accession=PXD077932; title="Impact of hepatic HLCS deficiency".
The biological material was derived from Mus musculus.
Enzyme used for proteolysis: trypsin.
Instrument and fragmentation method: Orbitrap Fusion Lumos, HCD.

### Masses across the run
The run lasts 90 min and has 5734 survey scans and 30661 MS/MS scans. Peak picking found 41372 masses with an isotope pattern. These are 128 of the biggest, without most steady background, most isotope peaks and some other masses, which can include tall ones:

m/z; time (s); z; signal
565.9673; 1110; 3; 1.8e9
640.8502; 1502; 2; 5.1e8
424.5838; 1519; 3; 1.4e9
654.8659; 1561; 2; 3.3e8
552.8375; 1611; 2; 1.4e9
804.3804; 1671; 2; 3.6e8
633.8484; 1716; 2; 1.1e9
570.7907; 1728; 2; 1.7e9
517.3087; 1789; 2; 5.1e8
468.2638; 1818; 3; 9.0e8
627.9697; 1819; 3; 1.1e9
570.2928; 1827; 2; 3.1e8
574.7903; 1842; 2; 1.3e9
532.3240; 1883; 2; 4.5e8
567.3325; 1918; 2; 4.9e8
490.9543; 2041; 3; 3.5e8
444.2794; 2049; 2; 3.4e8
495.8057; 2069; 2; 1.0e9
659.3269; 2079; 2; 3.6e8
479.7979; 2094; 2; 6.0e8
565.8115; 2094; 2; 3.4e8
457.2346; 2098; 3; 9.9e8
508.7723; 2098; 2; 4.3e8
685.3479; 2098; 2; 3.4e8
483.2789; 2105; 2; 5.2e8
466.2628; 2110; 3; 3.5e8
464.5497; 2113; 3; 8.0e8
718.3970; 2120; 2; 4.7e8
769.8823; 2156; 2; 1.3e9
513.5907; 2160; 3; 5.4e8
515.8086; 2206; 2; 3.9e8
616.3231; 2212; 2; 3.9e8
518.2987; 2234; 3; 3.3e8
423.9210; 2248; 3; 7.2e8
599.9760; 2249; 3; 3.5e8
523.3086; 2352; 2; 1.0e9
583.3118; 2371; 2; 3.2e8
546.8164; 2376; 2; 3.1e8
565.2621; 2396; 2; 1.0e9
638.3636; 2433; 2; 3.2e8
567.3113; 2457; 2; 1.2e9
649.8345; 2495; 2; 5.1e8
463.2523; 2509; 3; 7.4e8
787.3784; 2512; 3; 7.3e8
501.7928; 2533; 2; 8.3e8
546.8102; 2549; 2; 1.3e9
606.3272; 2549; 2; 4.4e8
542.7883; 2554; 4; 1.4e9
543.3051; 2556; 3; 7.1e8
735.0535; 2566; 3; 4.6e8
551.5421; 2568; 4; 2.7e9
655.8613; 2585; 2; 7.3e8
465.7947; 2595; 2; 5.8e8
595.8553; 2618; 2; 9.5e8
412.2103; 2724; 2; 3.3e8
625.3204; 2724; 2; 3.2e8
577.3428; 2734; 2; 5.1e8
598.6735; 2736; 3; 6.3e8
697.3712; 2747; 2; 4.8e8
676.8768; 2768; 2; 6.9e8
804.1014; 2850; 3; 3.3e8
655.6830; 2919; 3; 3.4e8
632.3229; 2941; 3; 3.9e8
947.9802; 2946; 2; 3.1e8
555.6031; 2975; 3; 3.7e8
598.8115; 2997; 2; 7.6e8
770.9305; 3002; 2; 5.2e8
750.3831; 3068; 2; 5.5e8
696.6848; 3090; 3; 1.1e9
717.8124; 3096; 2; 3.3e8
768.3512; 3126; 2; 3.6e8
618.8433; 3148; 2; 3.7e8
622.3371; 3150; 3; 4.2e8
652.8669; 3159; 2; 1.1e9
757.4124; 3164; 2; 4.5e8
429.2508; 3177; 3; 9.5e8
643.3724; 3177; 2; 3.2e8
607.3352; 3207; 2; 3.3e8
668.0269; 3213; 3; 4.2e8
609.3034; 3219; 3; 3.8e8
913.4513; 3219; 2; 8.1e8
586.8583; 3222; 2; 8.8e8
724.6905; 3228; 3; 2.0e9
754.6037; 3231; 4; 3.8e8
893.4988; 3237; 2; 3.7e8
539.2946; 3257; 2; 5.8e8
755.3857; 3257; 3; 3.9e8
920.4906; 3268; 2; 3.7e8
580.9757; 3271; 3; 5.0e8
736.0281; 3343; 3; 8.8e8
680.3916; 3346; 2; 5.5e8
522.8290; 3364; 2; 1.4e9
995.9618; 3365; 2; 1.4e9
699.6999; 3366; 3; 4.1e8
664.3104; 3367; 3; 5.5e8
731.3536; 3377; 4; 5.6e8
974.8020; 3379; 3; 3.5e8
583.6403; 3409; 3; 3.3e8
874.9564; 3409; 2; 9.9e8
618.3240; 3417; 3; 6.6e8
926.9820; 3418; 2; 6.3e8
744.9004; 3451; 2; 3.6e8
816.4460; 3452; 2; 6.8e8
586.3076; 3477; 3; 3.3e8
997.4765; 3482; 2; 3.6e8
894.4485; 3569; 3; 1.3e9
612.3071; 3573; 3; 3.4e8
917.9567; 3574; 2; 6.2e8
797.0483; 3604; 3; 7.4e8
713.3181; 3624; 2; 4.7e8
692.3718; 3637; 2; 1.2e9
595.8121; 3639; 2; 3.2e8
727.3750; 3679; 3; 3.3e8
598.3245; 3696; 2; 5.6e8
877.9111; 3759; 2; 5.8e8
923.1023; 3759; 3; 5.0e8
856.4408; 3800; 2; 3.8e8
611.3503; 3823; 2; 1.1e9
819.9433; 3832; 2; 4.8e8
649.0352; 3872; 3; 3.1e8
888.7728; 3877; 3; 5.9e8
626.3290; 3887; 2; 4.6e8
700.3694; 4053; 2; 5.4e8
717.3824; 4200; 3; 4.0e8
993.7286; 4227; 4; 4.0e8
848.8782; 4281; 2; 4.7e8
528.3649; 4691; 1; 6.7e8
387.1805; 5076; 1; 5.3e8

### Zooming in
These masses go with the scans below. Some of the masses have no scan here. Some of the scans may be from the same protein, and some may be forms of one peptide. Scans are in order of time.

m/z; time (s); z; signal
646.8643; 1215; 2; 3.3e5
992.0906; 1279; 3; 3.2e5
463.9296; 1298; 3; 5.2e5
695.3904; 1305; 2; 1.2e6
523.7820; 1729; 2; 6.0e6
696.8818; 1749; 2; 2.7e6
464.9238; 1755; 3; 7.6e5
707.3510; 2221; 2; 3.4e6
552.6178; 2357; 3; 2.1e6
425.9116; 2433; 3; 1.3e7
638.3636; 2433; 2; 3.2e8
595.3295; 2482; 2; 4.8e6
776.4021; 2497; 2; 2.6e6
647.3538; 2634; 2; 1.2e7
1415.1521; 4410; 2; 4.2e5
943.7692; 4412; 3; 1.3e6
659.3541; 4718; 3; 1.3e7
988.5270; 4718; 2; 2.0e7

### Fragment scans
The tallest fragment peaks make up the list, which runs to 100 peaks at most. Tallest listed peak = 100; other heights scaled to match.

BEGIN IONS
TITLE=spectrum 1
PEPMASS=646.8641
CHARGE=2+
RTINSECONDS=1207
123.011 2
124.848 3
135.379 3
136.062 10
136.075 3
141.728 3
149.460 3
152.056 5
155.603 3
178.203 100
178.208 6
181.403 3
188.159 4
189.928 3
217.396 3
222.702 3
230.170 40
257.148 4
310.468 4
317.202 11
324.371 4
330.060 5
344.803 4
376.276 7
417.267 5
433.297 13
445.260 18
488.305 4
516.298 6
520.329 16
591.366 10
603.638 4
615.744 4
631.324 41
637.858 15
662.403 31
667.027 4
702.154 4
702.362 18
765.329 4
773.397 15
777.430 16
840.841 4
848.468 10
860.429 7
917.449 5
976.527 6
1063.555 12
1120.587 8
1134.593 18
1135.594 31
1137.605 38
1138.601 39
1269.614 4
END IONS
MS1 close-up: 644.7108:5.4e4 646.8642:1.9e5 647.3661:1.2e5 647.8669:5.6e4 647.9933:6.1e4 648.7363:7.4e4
Call: [TMT6plex]-SQEAGASGK[TMT6plex]
ID confidence: tentative, 40%
Other possibilities: [TMT6plex]-SQEGAASGK[TMT6plex] - speculative, 35%; [TMT6plex]-SQAEGASGK[TMT6plex] - speculative, 20%
Labelled peaks, taking the likeliest candidate:
- 230.170: whole tag
- 317.202: b1
- 376.276: y1
- 417.267: a2
- 433.297: y2
- 445.260: b2
- 520.329: y3
- 591.366: y4
- 637.858: parent-18(2+)
- 702.362: b5
- 773.397: b6
- 848.468: y7
- 860.429: b7
- 917.449: b8
- 976.527: y8

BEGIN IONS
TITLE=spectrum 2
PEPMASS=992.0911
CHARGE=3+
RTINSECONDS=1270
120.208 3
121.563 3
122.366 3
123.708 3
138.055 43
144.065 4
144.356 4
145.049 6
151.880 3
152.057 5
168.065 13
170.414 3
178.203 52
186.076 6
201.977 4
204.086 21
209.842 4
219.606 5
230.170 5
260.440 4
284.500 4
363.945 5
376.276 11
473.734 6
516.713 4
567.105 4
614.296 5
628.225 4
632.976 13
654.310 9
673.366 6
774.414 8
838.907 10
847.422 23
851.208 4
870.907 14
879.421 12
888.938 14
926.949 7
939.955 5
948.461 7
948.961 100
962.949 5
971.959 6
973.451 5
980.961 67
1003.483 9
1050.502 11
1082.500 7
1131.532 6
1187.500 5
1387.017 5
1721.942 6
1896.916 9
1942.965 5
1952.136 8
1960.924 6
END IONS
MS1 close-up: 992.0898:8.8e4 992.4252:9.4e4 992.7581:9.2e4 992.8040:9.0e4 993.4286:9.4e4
Call: [TMT6plex]-M[Oxidation]N[Glycan:HexNAc2Hex5]YTGGDTC[Carbamidomethyl]HK[TMT6plex]
ID confidence: good, 90%
Labelled peaks:
- 138.055: oxonium HexNAc fragment
- 144.065: oxonium HexNAc fragment
- 168.065: oxonium HexNAc-2H2O
- 186.076: oxonium HexNAc-H2O
- 204.086: oxonium HexNAc
- 230.170: whole tag
- 376.276: y1
- 473.734: y6(2+)
- 654.310: b3
- 673.366: y3
- 774.414: y4
- 879.421: Y0(2+)
- 980.961: Y1(2+)
- 1003.483: y7
- 1082.500: Y2(2+)
- 1960.924: Y1

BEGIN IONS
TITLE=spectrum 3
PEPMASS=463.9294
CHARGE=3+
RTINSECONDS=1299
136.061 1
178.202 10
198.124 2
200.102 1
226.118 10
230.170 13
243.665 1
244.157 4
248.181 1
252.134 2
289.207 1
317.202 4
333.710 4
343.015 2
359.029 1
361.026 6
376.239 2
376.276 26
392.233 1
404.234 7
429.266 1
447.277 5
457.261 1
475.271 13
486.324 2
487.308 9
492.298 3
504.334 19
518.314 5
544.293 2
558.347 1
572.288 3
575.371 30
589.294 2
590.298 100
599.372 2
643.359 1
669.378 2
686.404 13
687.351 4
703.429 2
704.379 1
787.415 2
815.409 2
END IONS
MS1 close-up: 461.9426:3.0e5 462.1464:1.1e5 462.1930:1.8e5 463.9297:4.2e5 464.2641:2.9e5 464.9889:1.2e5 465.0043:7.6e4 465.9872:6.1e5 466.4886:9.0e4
Call: [TMT6plex]-SSADPQAQK[TMT6plex]
ID confidence: firm, 99%
Labelled peaks:
- 198.124: int(PQ-28)
- 200.102: int(QA)
- 226.118: int(PQ)
- 230.170: whole tag
- 244.157: y2-17(2+)
- 289.207: a1
- 317.202: b1
- 376.239: a2
- 376.276: y1
- 392.233: y5-17(2+)
- 404.234: b2
- 447.277: a3
- 457.261: b3-18
- 475.271: b3
- 486.324: y2-18
- 487.308: y2-17
- 504.334: y2
- 558.347: y3-17
- 572.288: b4-18
- 575.371: y3
- 590.298: b4
- 686.404: y4-17
- 687.351: b5
- 703.429: y4
- 787.415: a6
- 815.409: b6

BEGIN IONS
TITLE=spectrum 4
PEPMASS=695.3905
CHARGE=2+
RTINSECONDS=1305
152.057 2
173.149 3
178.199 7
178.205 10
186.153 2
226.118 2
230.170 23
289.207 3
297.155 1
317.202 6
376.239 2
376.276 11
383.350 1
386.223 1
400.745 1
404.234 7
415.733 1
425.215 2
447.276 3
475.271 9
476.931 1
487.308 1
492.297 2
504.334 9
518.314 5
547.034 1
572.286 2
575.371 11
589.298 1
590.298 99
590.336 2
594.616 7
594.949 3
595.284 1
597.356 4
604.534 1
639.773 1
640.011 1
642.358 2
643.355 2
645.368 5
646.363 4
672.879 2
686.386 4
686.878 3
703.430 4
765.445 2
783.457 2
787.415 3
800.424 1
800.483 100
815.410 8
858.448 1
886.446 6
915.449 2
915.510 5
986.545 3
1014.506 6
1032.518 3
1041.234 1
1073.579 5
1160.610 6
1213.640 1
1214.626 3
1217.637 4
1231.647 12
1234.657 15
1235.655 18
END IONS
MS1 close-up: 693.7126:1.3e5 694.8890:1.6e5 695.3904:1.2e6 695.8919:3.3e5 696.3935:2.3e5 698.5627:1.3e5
The same neutral mass as scan 3, in a different charge state and at about the same time. Recurring here: scan 3's b2, b3, b4, b6, y1, y2, y3 and y4.
Call: [TMT6plex]-SSADPQAQK[TMT6plex]
ID confidence: firm, 99%
Labelled peaks:
- 226.118: int(PQ)
- 230.170: whole tag
- 289.207: a1
- 297.155: int(PQA)
- 317.202: b1
- 376.239: a2
- 376.276: y1
- 386.223: b2-18
- 400.745: y5(2+)
- 404.234: b2
- 425.215: int(PQAQ)
- 447.276: a3
- 475.271: b3
- 487.308: y2-17
- 504.334: y2
- 572.286: b4-18
- 575.371: y3
- 590.298: b4
- 686.386: parent-18(2+)
- 686.878: parent-17(2+)
- 703.430: y4
- 783.457: y5-17
- 787.415: a6
- 800.483: y5
- 815.410: b6
- 858.448: a7
- 886.446: b7
- 915.510: y6
- 986.545: y7
- 1014.506: b8
- 1073.579: y8

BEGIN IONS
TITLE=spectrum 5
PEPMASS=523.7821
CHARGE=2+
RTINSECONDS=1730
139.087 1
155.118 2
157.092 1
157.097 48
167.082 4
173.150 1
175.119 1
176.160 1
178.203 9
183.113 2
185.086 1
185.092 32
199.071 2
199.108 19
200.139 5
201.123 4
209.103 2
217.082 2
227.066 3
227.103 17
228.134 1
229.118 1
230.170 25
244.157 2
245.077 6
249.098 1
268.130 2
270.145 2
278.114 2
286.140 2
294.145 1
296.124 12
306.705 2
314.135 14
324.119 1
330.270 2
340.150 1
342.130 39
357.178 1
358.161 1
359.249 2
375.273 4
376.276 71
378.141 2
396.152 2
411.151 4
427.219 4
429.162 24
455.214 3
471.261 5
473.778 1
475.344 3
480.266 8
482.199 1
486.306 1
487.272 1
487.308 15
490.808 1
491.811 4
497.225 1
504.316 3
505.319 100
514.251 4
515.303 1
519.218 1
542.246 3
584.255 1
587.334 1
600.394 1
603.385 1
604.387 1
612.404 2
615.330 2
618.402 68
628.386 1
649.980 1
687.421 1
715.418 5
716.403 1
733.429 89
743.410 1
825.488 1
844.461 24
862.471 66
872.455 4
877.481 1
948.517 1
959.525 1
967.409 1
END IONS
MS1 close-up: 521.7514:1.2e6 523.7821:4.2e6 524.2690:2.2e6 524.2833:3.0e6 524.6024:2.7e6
Call: SPEDLEK[TMT6plex]
ID confidence: firm, 99%
Labelled peaks:
- 157.097: a2
- 167.082: b2-18
- 185.092: b2
- 199.108: int(PE-28)
- 201.123: int(DL-28)
- 217.082: int(ED-28)
- 227.066: int(ED-18)
- 227.103: int(PE)
- 229.118: int(DL)
- 230.170: whole tag
- 245.077: int(ED)
- 286.140: a3
- 296.124: b3-18
- 314.135: b3
- 324.119: int(PED-18)
- 340.150: int(EDL-18)
- 342.130: int(PED)
- 358.161: int(EDL)
- 359.249: y1-17
- 376.276: y1
- 411.151: b4-18
- 429.162: b4
- 455.214: int(PEDL)
- 471.261: y6-18(2+)
- 480.266: y6(2+)
- 487.308: y2-18
- 505.319: y2
- 514.251: a5
- 542.246: b5
- 584.255: int(PEDLE)
- 600.394: y3-18
- 618.402: y3
- 715.418: y4-18
- 716.403: y4-17
- 733.429: y4
- 844.461: y5-18
- 862.471: y5
- 959.525: y6

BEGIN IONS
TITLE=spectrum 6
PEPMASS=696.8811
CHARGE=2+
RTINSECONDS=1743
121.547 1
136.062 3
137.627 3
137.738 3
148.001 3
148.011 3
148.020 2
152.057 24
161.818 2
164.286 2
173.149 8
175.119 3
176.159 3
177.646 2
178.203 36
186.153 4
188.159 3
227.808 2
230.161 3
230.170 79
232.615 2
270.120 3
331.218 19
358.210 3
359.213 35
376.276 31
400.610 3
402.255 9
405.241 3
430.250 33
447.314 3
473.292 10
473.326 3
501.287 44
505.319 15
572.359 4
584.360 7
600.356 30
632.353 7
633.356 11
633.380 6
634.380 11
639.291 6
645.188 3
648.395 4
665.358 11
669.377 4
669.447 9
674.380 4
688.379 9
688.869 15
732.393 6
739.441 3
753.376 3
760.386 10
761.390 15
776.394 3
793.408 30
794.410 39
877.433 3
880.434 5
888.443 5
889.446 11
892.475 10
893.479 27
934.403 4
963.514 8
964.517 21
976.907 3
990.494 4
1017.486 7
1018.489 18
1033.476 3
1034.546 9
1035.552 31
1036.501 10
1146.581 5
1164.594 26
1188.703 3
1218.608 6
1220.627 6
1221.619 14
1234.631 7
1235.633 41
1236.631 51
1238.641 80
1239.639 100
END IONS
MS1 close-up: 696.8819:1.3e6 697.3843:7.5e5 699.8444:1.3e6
Call: [TMT6plex]-EAAVC[Carbamidomethyl]QEK[TMT6plex]
ID confidence: firm, 99%
Labelled peaks:
- 230.170: whole tag
- 331.218: a1
- 359.213: b1
- 376.276: y1
- 402.255: a2
- 430.250: b2
- 473.292: a3
- 501.287: b3
- 505.319: y2
- 572.359: a4
- 600.356: b4
- 633.380: y3
- 732.393: a5
- 760.386: b5
- 793.408: y4
- 888.443: b6
- 892.475: y5
- 963.514: y6
- 1017.486: b7
- 1034.546: y7

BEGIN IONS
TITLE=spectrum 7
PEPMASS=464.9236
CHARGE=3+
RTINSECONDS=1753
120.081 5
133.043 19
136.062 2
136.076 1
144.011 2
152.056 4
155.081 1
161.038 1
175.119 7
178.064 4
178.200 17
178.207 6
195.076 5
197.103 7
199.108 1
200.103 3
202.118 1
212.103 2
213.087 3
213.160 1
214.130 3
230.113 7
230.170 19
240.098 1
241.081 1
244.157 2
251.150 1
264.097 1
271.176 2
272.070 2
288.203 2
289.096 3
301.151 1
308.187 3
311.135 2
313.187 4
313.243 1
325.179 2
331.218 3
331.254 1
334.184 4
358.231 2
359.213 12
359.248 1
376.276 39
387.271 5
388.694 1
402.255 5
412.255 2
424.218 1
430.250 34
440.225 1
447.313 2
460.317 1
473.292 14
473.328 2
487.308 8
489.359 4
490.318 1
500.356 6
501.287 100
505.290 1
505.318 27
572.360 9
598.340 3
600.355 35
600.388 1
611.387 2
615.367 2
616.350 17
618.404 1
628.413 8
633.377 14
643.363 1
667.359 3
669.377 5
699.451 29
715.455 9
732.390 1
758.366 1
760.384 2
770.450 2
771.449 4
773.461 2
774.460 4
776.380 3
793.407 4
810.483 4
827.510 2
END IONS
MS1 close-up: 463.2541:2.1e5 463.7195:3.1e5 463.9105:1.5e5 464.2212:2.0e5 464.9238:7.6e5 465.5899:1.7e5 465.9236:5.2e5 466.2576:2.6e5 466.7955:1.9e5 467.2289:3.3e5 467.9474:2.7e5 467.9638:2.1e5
Same neutral mass as scan 6, at another charge and at about the same time. The peaks in common include that scan's b2, b3, b4, b5, y1, y2, y3 and y4.
Call: [TMT6plex]-EAAVC[Carbamidomethyl]QEK[TMT6plex]
ID confidence: firm, 99%
Labelled peaks:
- 133.043: imm(C(cam))
- 230.170: whole tag
- 244.157: y2-18(2+)
- 289.096: int(C[Carbamidomethyl]Q)
- 308.187: y3-18(2+)
- 331.218: a1
- 359.213: b1
- 359.248: y1-17
- 376.276: y1
- 388.694: y4-17(2+)
- 402.255: a2
- 430.250: b2
- 473.292: a3
- 487.308: y2-18
- 501.287: b3
- 505.318: y2
- 572.360: a4
- 600.355: b4
- 615.367: y3-18
- 616.350: y3-17
- 633.377: y3
- 732.390: a5
- 760.384: b5
- 776.380: y4-17
- 793.407: y4

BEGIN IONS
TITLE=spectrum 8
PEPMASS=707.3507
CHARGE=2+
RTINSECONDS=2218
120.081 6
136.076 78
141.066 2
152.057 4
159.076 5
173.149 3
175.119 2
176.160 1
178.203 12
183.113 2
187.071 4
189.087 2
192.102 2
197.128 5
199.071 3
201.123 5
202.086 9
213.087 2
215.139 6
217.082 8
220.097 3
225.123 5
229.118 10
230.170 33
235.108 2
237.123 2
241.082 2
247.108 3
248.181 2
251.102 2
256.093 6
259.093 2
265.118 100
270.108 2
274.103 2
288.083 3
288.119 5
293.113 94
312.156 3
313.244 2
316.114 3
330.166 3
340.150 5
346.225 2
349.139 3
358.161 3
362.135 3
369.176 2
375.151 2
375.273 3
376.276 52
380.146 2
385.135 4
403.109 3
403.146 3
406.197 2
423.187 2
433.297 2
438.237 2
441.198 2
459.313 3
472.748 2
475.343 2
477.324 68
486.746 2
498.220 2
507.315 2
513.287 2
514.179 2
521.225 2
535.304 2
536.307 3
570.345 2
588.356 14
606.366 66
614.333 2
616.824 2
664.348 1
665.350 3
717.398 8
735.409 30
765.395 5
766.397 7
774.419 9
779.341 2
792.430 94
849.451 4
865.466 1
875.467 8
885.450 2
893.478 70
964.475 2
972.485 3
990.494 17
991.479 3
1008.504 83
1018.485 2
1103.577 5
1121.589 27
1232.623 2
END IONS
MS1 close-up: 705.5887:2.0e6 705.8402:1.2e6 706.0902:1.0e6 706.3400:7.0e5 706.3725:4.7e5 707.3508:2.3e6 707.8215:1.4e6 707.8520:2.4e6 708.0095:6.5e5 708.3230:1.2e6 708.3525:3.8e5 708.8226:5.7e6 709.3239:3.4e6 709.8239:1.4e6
Call: YEIDTGEETK[TMT6plex]
ID confidence: firm, 99%
Labelled peaks:
- 136.076: imm(Y)
- 141.066: int(TG-18)
- 159.076: int(TG)
- 187.071: int(GE)
- 189.087: int(DT-28)
- 199.071: int(DT-18)
- 201.123: int(ID-28)
- 217.082: int(DT)
- 229.118: int(ID)
- 230.170: whole tag
- 241.082: int(EE-18)
- 256.093: int(DTG-18)
- 259.093: int(EE)
- 265.118: a2
- 270.108: int(TGE-18)
- 274.103: int(DTG)
- 288.119: int(TGE)
- 293.113: b2
- 312.156: int(IDT-18)
- 316.114: int(GEE)
- 330.166: int(IDT)
- 340.150: int(EID-18)
- 358.161: int(EID)
- 376.276: y1
- 403.146: int(DTGE)
- 406.197: b3
- 438.237: y6-18(2+)
- 459.313: y2-18
- 477.324: y2
- 521.225: b4
- 588.356: y3-18
- 606.366: y3
- 717.398: y4-18
- 735.409: y4
- 774.419: y5-18
- 792.430: y5
- 875.467: y6-18
- 893.478: y6
- 990.494: y7-18
- 991.479: y7-17
- 1008.504: y7
- 1103.577: y8-18
- 1121.589: y8
- 1232.623: y9-18

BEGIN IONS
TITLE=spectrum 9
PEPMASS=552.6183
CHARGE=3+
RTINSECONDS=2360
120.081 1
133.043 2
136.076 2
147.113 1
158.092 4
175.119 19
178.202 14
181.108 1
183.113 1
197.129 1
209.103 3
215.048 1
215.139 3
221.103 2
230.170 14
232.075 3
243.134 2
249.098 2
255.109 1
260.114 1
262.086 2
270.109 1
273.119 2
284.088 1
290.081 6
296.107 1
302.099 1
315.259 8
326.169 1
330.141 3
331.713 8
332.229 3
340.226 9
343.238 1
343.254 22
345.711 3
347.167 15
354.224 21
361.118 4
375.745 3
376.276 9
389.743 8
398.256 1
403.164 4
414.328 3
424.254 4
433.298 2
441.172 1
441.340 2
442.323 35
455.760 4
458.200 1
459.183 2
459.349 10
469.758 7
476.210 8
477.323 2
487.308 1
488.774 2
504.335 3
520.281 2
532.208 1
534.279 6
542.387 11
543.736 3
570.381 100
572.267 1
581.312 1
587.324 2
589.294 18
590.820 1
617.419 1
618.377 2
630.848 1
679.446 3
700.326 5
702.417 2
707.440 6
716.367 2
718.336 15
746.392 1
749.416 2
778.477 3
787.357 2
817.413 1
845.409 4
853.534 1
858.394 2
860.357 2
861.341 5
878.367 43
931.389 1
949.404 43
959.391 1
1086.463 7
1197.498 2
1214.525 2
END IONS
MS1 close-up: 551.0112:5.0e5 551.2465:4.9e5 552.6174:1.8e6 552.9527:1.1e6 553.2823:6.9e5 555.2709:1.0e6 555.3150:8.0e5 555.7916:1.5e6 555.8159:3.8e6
Call: [TMT6plex]-IVQHAC[Carbamidomethyl]ELEGDR
ID confidence: firm, 99%
Labelled peaks:
- 133.043: imm(C(cam))
- 158.092: y1-17
- 175.119: y1
- 181.108: int(HA-28)
- 209.103: int(HA)
- 215.139: int(EL-28)
- 230.170: whole tag
- 232.075: int(AC[Carbamidomethyl])
- 243.134: int(EL)
- 262.086: int(C[Carbamidomethyl]E-28)
- 273.119: y2-17
- 284.088: int(EGD-18)
- 290.081: int(C[Carbamidomethyl]E)
- 302.099: int(EGD)
- 315.259: a1
- 330.141: y3-17
- 343.254: b1
- 345.711: b4-17(2+)
- 347.167: y3
- 354.224: b4(2+)
- 361.118: int(AC[Carbamidomethyl]E)
- 389.743: b5(2+)
- 403.164: int(C[Carbamidomethyl]EL)
- 414.328: a2
- 442.323: b2
- 458.200: y4-18
- 459.183: y4-17
- 469.758: b6(2+)
- 476.210: y4
- 532.208: int(C[Carbamidomethyl]ELE)
- 534.279: b7(2+)
- 542.387: a3
- 543.736: y9(2+)
- 570.381: b3
- 572.267: y5-17
- 589.294: y5
- 590.820: b8(2+)
- 679.446: a4
- 700.326: y6-18
- 707.440: b4
- 718.336: y6
- 778.477: b5
- 860.357: y7-18
- 861.341: y7-17
- 878.367: y7
- 931.389: y8-18
- 949.404: y8
- 1086.463: y9
- 1197.498: y10-17
- 1214.525: y10

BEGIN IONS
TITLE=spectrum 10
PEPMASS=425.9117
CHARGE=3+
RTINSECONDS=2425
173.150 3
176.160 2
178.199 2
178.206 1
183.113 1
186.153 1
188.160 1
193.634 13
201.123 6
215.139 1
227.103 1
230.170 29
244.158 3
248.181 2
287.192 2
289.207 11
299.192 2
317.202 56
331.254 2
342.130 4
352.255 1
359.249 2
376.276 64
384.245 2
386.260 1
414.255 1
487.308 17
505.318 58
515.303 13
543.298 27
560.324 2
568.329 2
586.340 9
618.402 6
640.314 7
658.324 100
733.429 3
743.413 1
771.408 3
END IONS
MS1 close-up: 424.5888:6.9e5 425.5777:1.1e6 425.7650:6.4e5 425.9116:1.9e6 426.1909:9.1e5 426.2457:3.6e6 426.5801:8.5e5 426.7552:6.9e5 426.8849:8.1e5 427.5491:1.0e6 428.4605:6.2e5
Against scan 5, this peptide measures about 229.16 Da heavier. The peaks in common include scan 5's y1, y2, y3 and y4. Shifted by that mass: that scan's b2 to 414.255, b3 to 543.298, b4 to 658.324, b5 to 771.408.
Call: [TMT6plex]-SPEDLEK[TMT6plex]
ID confidence: firm, 99%
Labelled peaks:
- 227.103: int(PE)
- 230.170: whole tag
- 244.158: y2-18(2+)
- 289.207: a1
- 317.202: b1
- 342.130: int(PED)
- 359.249: y1-17
- 376.276: y1
- 386.260: a2
- 414.255: b2
- 487.308: y2-18
- 505.318: y2
- 515.303: a3
- 543.298: b3
- 618.402: y3
- 640.314: b4-18
- 658.324: b4
- 733.429: y4
- 743.413: a5
- 771.408: b5

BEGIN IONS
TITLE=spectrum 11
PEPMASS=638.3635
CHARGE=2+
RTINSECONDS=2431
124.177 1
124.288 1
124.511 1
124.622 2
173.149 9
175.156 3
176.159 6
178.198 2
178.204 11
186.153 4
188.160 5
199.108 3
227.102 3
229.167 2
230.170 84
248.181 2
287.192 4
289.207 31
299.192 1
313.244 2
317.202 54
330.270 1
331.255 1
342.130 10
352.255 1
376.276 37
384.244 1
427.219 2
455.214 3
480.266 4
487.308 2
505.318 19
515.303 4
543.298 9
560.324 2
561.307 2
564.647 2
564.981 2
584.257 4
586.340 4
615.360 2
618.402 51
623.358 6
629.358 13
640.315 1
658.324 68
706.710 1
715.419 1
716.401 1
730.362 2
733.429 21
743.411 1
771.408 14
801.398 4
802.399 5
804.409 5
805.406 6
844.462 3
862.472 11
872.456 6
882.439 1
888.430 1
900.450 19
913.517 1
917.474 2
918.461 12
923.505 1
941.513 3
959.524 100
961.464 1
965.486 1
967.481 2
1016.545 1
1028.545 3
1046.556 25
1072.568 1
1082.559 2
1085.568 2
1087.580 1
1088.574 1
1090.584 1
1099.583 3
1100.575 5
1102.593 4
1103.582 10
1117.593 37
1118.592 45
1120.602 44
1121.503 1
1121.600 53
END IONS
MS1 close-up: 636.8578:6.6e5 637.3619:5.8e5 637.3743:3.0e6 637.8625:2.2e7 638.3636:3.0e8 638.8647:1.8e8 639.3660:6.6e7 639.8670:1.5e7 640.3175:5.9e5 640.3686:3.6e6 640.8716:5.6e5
The same neutral mass as scan 10, at another charge and at about the same time. Shared peaks include scan 10's b1, b3, b4, b5, y1, y2, y3 and y4.
Call: [TMT6plex]-SPEDLEK[TMT6plex]
ID confidence: firm, 99%
Labelled peaks:
- 199.108: int(PE-28)
- 227.102: int(PE)
- 230.170: whole tag
- 289.207: a1
- 317.202: b1
- 342.130: int(PED)
- 376.276: y1
- 455.214: int(PEDL)
- 480.266: y6(2+)
- 487.308: y2-18
- 505.318: y2
- 515.303: a3
- 543.298: b3
- 584.257: int(PEDLE)
- 618.402: y3
- 629.358: parent-18(2+)
- 640.315: b4-18
- 658.324: b4
- 715.419: y4-18
- 716.401: y4-17
- 733.429: y4
- 743.411: a5
- 771.408: b5
- 844.462: y5-18
- 862.472: y5
- 872.456: a6
- 882.439: b6-18
- 900.450: b6
- 941.513: y6-18
- 959.524: y6

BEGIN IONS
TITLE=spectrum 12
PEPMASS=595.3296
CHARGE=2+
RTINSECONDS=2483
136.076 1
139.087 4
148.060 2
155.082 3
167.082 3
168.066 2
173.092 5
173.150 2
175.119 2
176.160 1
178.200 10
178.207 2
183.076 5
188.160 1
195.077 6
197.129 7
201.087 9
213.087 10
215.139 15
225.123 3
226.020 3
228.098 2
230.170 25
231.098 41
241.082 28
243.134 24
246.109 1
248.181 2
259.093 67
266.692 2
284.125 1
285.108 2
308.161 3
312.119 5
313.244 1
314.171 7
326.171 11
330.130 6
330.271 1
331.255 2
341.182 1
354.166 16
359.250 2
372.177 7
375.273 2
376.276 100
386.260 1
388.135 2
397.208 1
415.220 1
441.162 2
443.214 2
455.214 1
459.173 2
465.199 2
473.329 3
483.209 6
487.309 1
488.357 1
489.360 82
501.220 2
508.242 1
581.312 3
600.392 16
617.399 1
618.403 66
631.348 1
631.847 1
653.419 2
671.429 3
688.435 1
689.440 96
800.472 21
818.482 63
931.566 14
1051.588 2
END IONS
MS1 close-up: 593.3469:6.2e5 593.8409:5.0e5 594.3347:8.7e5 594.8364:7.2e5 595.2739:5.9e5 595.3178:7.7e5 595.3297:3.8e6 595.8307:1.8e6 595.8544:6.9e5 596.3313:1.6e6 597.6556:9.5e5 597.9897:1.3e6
Call: EEIEAEIK[TMT6plex]
ID confidence: firm, 99%
Labelled peaks:
- 173.092: int(EA-28)
- 183.076: int(EA-18)
- 201.087: int(EA)
- 215.139: int(EI-28)
- 225.123: int(EI-18)
- 230.170: whole tag
- 231.098: a2
- 241.082: b2-18
- 243.134: int(EI)
- 259.093: b2
- 312.119: int(EAE-18)
- 314.171: int(IEA)
- 330.130: int(EAE)
- 354.166: b3-18
- 359.250: y1-17
- 372.177: b3
- 376.276: y1
- 443.214: int(EIEA)
- 483.209: b4-18
- 489.360: y2
- 501.220: b4
- 600.392: y3-18
- 618.403: y3
- 671.429: y4-18
- 689.440: y4
- 800.472: y5-18
- 818.482: y5
- 931.566: y6

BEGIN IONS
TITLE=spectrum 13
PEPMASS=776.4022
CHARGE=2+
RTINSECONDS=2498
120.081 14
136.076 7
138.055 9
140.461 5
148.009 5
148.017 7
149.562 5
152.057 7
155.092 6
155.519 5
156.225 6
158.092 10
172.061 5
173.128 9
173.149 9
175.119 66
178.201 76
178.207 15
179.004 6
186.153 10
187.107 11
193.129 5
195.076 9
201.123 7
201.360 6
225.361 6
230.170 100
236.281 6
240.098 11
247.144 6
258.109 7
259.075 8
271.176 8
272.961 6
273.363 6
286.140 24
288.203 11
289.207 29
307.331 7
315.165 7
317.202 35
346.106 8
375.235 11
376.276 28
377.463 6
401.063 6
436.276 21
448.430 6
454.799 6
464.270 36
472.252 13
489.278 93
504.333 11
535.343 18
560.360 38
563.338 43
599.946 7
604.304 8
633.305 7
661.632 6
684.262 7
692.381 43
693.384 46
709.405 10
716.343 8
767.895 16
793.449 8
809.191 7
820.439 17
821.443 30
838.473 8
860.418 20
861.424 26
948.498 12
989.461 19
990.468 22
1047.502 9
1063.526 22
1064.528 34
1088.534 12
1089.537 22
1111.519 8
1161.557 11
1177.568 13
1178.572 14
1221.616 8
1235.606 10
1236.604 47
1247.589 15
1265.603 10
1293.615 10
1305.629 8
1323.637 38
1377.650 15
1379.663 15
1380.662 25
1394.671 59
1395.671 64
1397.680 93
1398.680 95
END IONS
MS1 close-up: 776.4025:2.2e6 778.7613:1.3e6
Call: [TMT6plex]-SFVEQQDNSIR
ID confidence: firm, 99%
Labelled peaks:
- 120.081: imm(F)
- 158.092: y1-17
- 175.119: y1
- 230.170: whole tag
- 271.176: y2-17
- 288.203: y2
- 289.207: a1
- 315.165: int(NSI)
- 317.202: b1
- 375.235: y3
- 436.276: a2
- 464.270: b2
- 472.252: y4-17
- 489.278: y4
- 535.343: a3
- 563.338: b3
- 604.304: y5
- 692.381: b4
- 767.895: parent-17(2+)
- 820.439: b5
- 860.418: y7
- 948.498: b6
- 989.461: y8
- 990.468: y8+i
- 1063.526: b7
- 1088.534: y9
- 1177.568: b8
- 1178.572: b8+i
- 1235.606: y10

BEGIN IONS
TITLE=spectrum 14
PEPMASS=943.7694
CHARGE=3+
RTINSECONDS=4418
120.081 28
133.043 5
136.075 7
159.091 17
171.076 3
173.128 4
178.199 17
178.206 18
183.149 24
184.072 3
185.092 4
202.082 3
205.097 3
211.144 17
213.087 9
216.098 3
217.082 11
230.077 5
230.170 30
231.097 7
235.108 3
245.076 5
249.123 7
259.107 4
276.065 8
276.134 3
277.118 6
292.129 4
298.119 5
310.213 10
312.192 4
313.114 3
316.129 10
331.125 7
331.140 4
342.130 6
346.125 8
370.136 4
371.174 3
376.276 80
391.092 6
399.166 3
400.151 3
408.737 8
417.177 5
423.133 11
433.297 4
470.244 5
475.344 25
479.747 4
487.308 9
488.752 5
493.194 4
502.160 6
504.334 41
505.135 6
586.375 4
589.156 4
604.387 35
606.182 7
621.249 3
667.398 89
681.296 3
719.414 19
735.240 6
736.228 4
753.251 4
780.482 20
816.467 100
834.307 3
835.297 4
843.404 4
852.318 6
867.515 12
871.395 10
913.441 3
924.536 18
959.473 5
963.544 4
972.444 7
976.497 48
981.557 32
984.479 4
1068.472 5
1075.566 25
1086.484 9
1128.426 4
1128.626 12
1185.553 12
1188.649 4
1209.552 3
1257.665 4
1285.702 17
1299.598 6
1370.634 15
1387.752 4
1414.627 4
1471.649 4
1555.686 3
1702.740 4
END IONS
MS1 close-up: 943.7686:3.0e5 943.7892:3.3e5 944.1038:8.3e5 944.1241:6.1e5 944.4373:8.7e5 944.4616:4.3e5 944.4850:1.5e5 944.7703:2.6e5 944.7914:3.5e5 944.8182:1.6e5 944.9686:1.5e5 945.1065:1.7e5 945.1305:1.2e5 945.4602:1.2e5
Call: TNDC[Carbamidomethyl]DFVFEWETPIVC[Carbamidomethyl]PDEVK[TMT6plex]
ID confidence: firm, 99%
Labelled peaks:
- 120.081: imm(F)
- 133.043: imm(C(cam))
- 159.091: imm(W)
- 183.149: int(PI-28)
- 185.092: int(PD-28)
- 202.082: int(ND-28)
- 211.144: int(PI)
- 213.087: int(PD)
- 216.098: b2
- 217.082: int(DE-28)
- 230.077: int(ND)
- 230.170: whole tag
- 231.097: int(ET)
- 245.076: int(DE)
- 249.123: int(FE-28)
- 259.107: int(FE-18)
- 276.065: int(DC[Carbamidomethyl])
- 277.118: int(FE)
- 298.119: int(EW-18)
- 310.213: int(PIV)
- 312.192: int(TPI)
- 313.114: b3-18
- 316.129: int(EW)
- 331.125: b3
- 342.130: int(PDE)
- 376.276: y1
- 391.092: int(DC[Carbamidomethyl]D)
- 399.166: int(WET-18)
- 408.737: y5(2+)
- 417.177: int(WET)
- 423.133: int(C[Carbamidomethyl]DF)
- 470.244: int(PIVC[Carbamidomethyl])
- 475.344: y2
- 479.747: y6-18(2+)
- 488.752: y6(2+)
- 502.160: int(C[Carbamidomethyl]PDE)
- 505.135: int(NDC[Carbamidomethyl]D)
- 586.375: y3-18
- 589.156: b5-17
- 604.387: y3
- 606.182: b5
- 719.414: y4
- 735.240: b6-18
- 736.228: b6-17
- 753.251: b6
- 816.467: y5
- 834.307: b7-18
- 835.297: b7-17
- 852.318: b7
- 959.473: y6-17
- 976.497: y6
- 1075.566: y7
- 1128.426: b9
- 1188.649: y8
- 1285.702: y9

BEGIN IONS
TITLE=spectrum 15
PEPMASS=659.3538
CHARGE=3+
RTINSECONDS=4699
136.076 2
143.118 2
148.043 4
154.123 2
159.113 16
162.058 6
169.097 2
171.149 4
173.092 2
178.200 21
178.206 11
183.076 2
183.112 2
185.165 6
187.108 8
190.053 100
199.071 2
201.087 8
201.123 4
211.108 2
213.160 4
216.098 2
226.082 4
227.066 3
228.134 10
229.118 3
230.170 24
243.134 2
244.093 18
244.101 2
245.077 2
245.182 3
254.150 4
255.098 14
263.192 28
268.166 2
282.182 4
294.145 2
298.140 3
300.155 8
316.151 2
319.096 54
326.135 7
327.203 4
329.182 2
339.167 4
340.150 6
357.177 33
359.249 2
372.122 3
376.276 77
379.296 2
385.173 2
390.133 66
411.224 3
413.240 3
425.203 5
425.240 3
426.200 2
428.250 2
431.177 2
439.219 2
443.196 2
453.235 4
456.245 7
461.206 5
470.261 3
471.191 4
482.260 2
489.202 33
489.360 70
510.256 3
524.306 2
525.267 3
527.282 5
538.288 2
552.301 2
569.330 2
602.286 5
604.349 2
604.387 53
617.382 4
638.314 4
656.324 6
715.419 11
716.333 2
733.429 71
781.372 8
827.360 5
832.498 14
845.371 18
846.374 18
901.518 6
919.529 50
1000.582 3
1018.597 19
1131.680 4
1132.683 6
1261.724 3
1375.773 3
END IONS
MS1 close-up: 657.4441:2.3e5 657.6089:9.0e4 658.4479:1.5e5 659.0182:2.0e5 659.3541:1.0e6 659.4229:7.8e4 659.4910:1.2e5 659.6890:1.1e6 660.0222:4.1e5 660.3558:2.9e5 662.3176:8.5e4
Call: [Acetyl]-M[Oxidation]EAVLNELVSVEDLK[TMT6plex]
ID confidence: firm, 99%
Labelled peaks:
- 159.113: int(VS-28)
- 162.058: a1
- 169.097: int(VS-18)
- 173.092: int(EA-28)
- 183.076: int(EA-18)
- 185.165: int(VL-28)
- 187.108: int(VS)
- 190.053: b1
- 201.087: int(EA)
- 201.123: int(VE-28)
- 211.108: int(VE-18)
- 213.160: int(VL)
- 216.098: int(NE-28)
- 226.082: int(NE-18)
- 227.066: int(ED-18)
- 228.134: int(LN)
- 229.118: int(VE)
- 230.170: whole tag
- 243.134: int(EL)
- 244.093: int(NE)
- 245.077: int(ED)
- 245.182: y2(2+)
- 255.098: b2-64
- 298.140: int(SVE-18)
- 300.155: int(EAV)
- 316.151: int(SVE)
- 319.096: b2
- 326.135: b3-64
- 327.203: int(VLN)
- 339.167: int(LNE-18)
- 357.177: int(LNE)
- 359.249: y1-17
- 372.122: b3-18
- 376.276: y1
- 390.133: b3
- 413.240: int(EAVL)
- 425.203: b4-64
- 431.177: int(SVED)
- 456.245: int(VLNE)
- 461.206: a4
- 470.261: int(LNEL)
- 471.191: b4-18
- 489.202: b4
- 489.360: y2
- 538.288: b5-64
- 602.286: b5
- 604.387: y3
- 715.419: y4-18
- 716.333: b6
- 733.429: y4
- 781.372: b7-64
- 827.360: b7-18
- 832.498: y5
- 845.371: b7
- 846.374: b7+i
- 901.518: y6-18
- 919.529: y6
- 1000.582: y7-18
- 1018.597: y7
- 1131.680: y8
- 1132.683: y8+i

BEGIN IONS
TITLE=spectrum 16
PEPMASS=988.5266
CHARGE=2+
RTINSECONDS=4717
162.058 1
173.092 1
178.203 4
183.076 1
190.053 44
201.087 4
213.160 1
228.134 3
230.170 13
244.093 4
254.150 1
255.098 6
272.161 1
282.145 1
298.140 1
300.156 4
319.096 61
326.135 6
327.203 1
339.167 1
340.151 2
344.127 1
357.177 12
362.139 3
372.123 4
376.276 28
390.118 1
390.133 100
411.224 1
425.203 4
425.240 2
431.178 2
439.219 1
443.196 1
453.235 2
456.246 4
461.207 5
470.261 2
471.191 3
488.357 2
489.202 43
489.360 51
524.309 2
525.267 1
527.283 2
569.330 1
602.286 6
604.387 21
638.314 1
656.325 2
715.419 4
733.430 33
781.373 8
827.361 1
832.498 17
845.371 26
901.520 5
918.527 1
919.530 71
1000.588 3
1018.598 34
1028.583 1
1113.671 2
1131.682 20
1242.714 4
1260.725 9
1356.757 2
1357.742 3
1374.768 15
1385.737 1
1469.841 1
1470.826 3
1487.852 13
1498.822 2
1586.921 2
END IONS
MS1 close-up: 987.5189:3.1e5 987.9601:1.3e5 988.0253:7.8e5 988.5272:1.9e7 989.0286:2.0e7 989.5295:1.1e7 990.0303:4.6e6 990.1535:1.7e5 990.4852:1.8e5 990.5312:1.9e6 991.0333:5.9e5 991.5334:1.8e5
Same neutral mass as scan 15, in a different charge state and at about the same time. Recurring here: that scan's y1, y2, y3, y4, y5, y6, y7 and y8.
Call: [Acetyl]-M[Oxidation]EAVLNELVSVEDLK[TMT6plex]
ID confidence: firm, 99%
Labelled peaks:
- 162.058: a1
- 173.092: int(EA-28)
- 183.076: int(EA-18)
- 190.053: b1
- 201.087: int(EA)
- 213.160: int(VL)
- 228.134: int(LN)
- 230.170: whole tag
- 244.093: int(NE)
- 255.098: b2-64
- 282.145: int(EAV-18)
- 300.156: int(EAV)
- 319.096: b2
- 326.135: b3-64
- 327.203: int(VLN)
- 339.167: int(LNE-18)
- 357.177: int(LNE)
- 362.139: a3
- 372.123: b3-18
- 376.276: y1
- 390.133: b3
- 425.203: b4-64
- 431.178: int(SVED)
- 456.246: int(VLNE)
- 461.207: a4
- 470.261: int(LNEL)
- 471.191: b4-18
- 489.202: b4
- 489.360: y2
- 602.286: b5
- 604.387: y3
- 715.419: y4-18
- 733.430: y4
- 781.373: b7-64
- 827.361: b7-18
- 832.498: y5
- 845.371: b7
- 901.520: y6-18
- 919.530: y6
- 1000.588: y7-18
- 1018.598: y7
- 1113.671: y8-18
- 1131.682: y8
- 1242.714: y9-18
- 1260.725: y9
- 1356.757: y10-18
- 1357.742: y10-17
- 1374.768: y10
- 1469.841: y11-18
- 1470.826: y11-17
- 1487.852: y11
- 1586.921: y12

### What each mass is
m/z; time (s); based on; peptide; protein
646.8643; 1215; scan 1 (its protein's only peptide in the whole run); [TMT6plex]-SQEAGASGK[TMT6plex] (only a guess); Cep170, if the peptide is right (rests on one peptide)
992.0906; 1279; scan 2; [TMT6plex]-M[Oxidation]N[Glycan:HexNAc2Hex5]YTGGDTC[Carbamidomethyl]HK[TMT6plex]; Igf2r
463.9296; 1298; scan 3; [TMT6plex]-SSADPQAQK[TMT6plex]; Hspa14
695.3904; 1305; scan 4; [TMT6plex]-SSADPQAQK[TMT6plex]; Hspa14
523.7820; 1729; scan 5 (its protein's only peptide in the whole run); SPEDLEK[TMT6plex]; Gpi (or a close relative) (rests on one peptide)
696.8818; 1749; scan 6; [TMT6plex]-EAAVC[Carbamidomethyl]QEK[TMT6plex]; Igf2r
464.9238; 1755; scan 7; [TMT6plex]-EAAVC[Carbamidomethyl]QEK[TMT6plex]; Igf2r
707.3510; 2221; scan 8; YEIDTGEETK[TMT6plex]; Hspa14
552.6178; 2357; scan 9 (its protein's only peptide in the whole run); [TMT6plex]-IVQHAC[Carbamidomethyl]ELEGDR; Inmt (rests on one peptide)
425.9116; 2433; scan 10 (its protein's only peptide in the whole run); [TMT6plex]-SPEDLEK[TMT6plex]; Gpi (or a close relative) (rests on one peptide)
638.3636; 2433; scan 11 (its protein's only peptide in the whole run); [TMT6plex]-SPEDLEK[TMT6plex]; Gpi (or a close relative) (rests on one peptide)
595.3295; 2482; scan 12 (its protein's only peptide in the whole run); EEIEAEIK[TMT6plex]; Psmd9 (rests on one peptide)
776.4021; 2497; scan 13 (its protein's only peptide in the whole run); [TMT6plex]-SFVEQQDNSIR; Angptl3 (rests on one peptide)
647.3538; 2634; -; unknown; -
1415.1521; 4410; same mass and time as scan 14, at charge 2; TNDC[Carbamidomethyl]DFVFEWETPIVC[Carbamidomethyl]PDEVK[TMT6plex]; Igf2r
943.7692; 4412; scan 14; TNDC[Carbamidomethyl]DFVFEWETPIVC[Carbamidomethyl]PDEVK[TMT6plex]; Igf2r
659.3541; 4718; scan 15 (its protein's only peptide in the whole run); [Acetyl]-M[Oxidation]EAVLNELVSVEDLK[TMT6plex]; Fis1 (rests on one peptide)
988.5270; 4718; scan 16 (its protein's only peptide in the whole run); [Acetyl]-M[Oxidation]EAVLNELVSVEDLK[TMT6plex]; Fis1 (rests on one peptide)

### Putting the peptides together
- Scans 2, 6, 7 and 14: 3 peptides of Cation-independent mannose-6-phosphate receptor (Igf2r, Q07113). These scans cover residues 373-380, 1304-1314 and 1773-1793 of its 2483 residues.
- Scans 3, 4 and 8: 2 peptides of Heat shock 70 kDa protein 14 (Hspa14, Q99M31). These scans cover residues 74-82 and 100-109 of its 509 residues.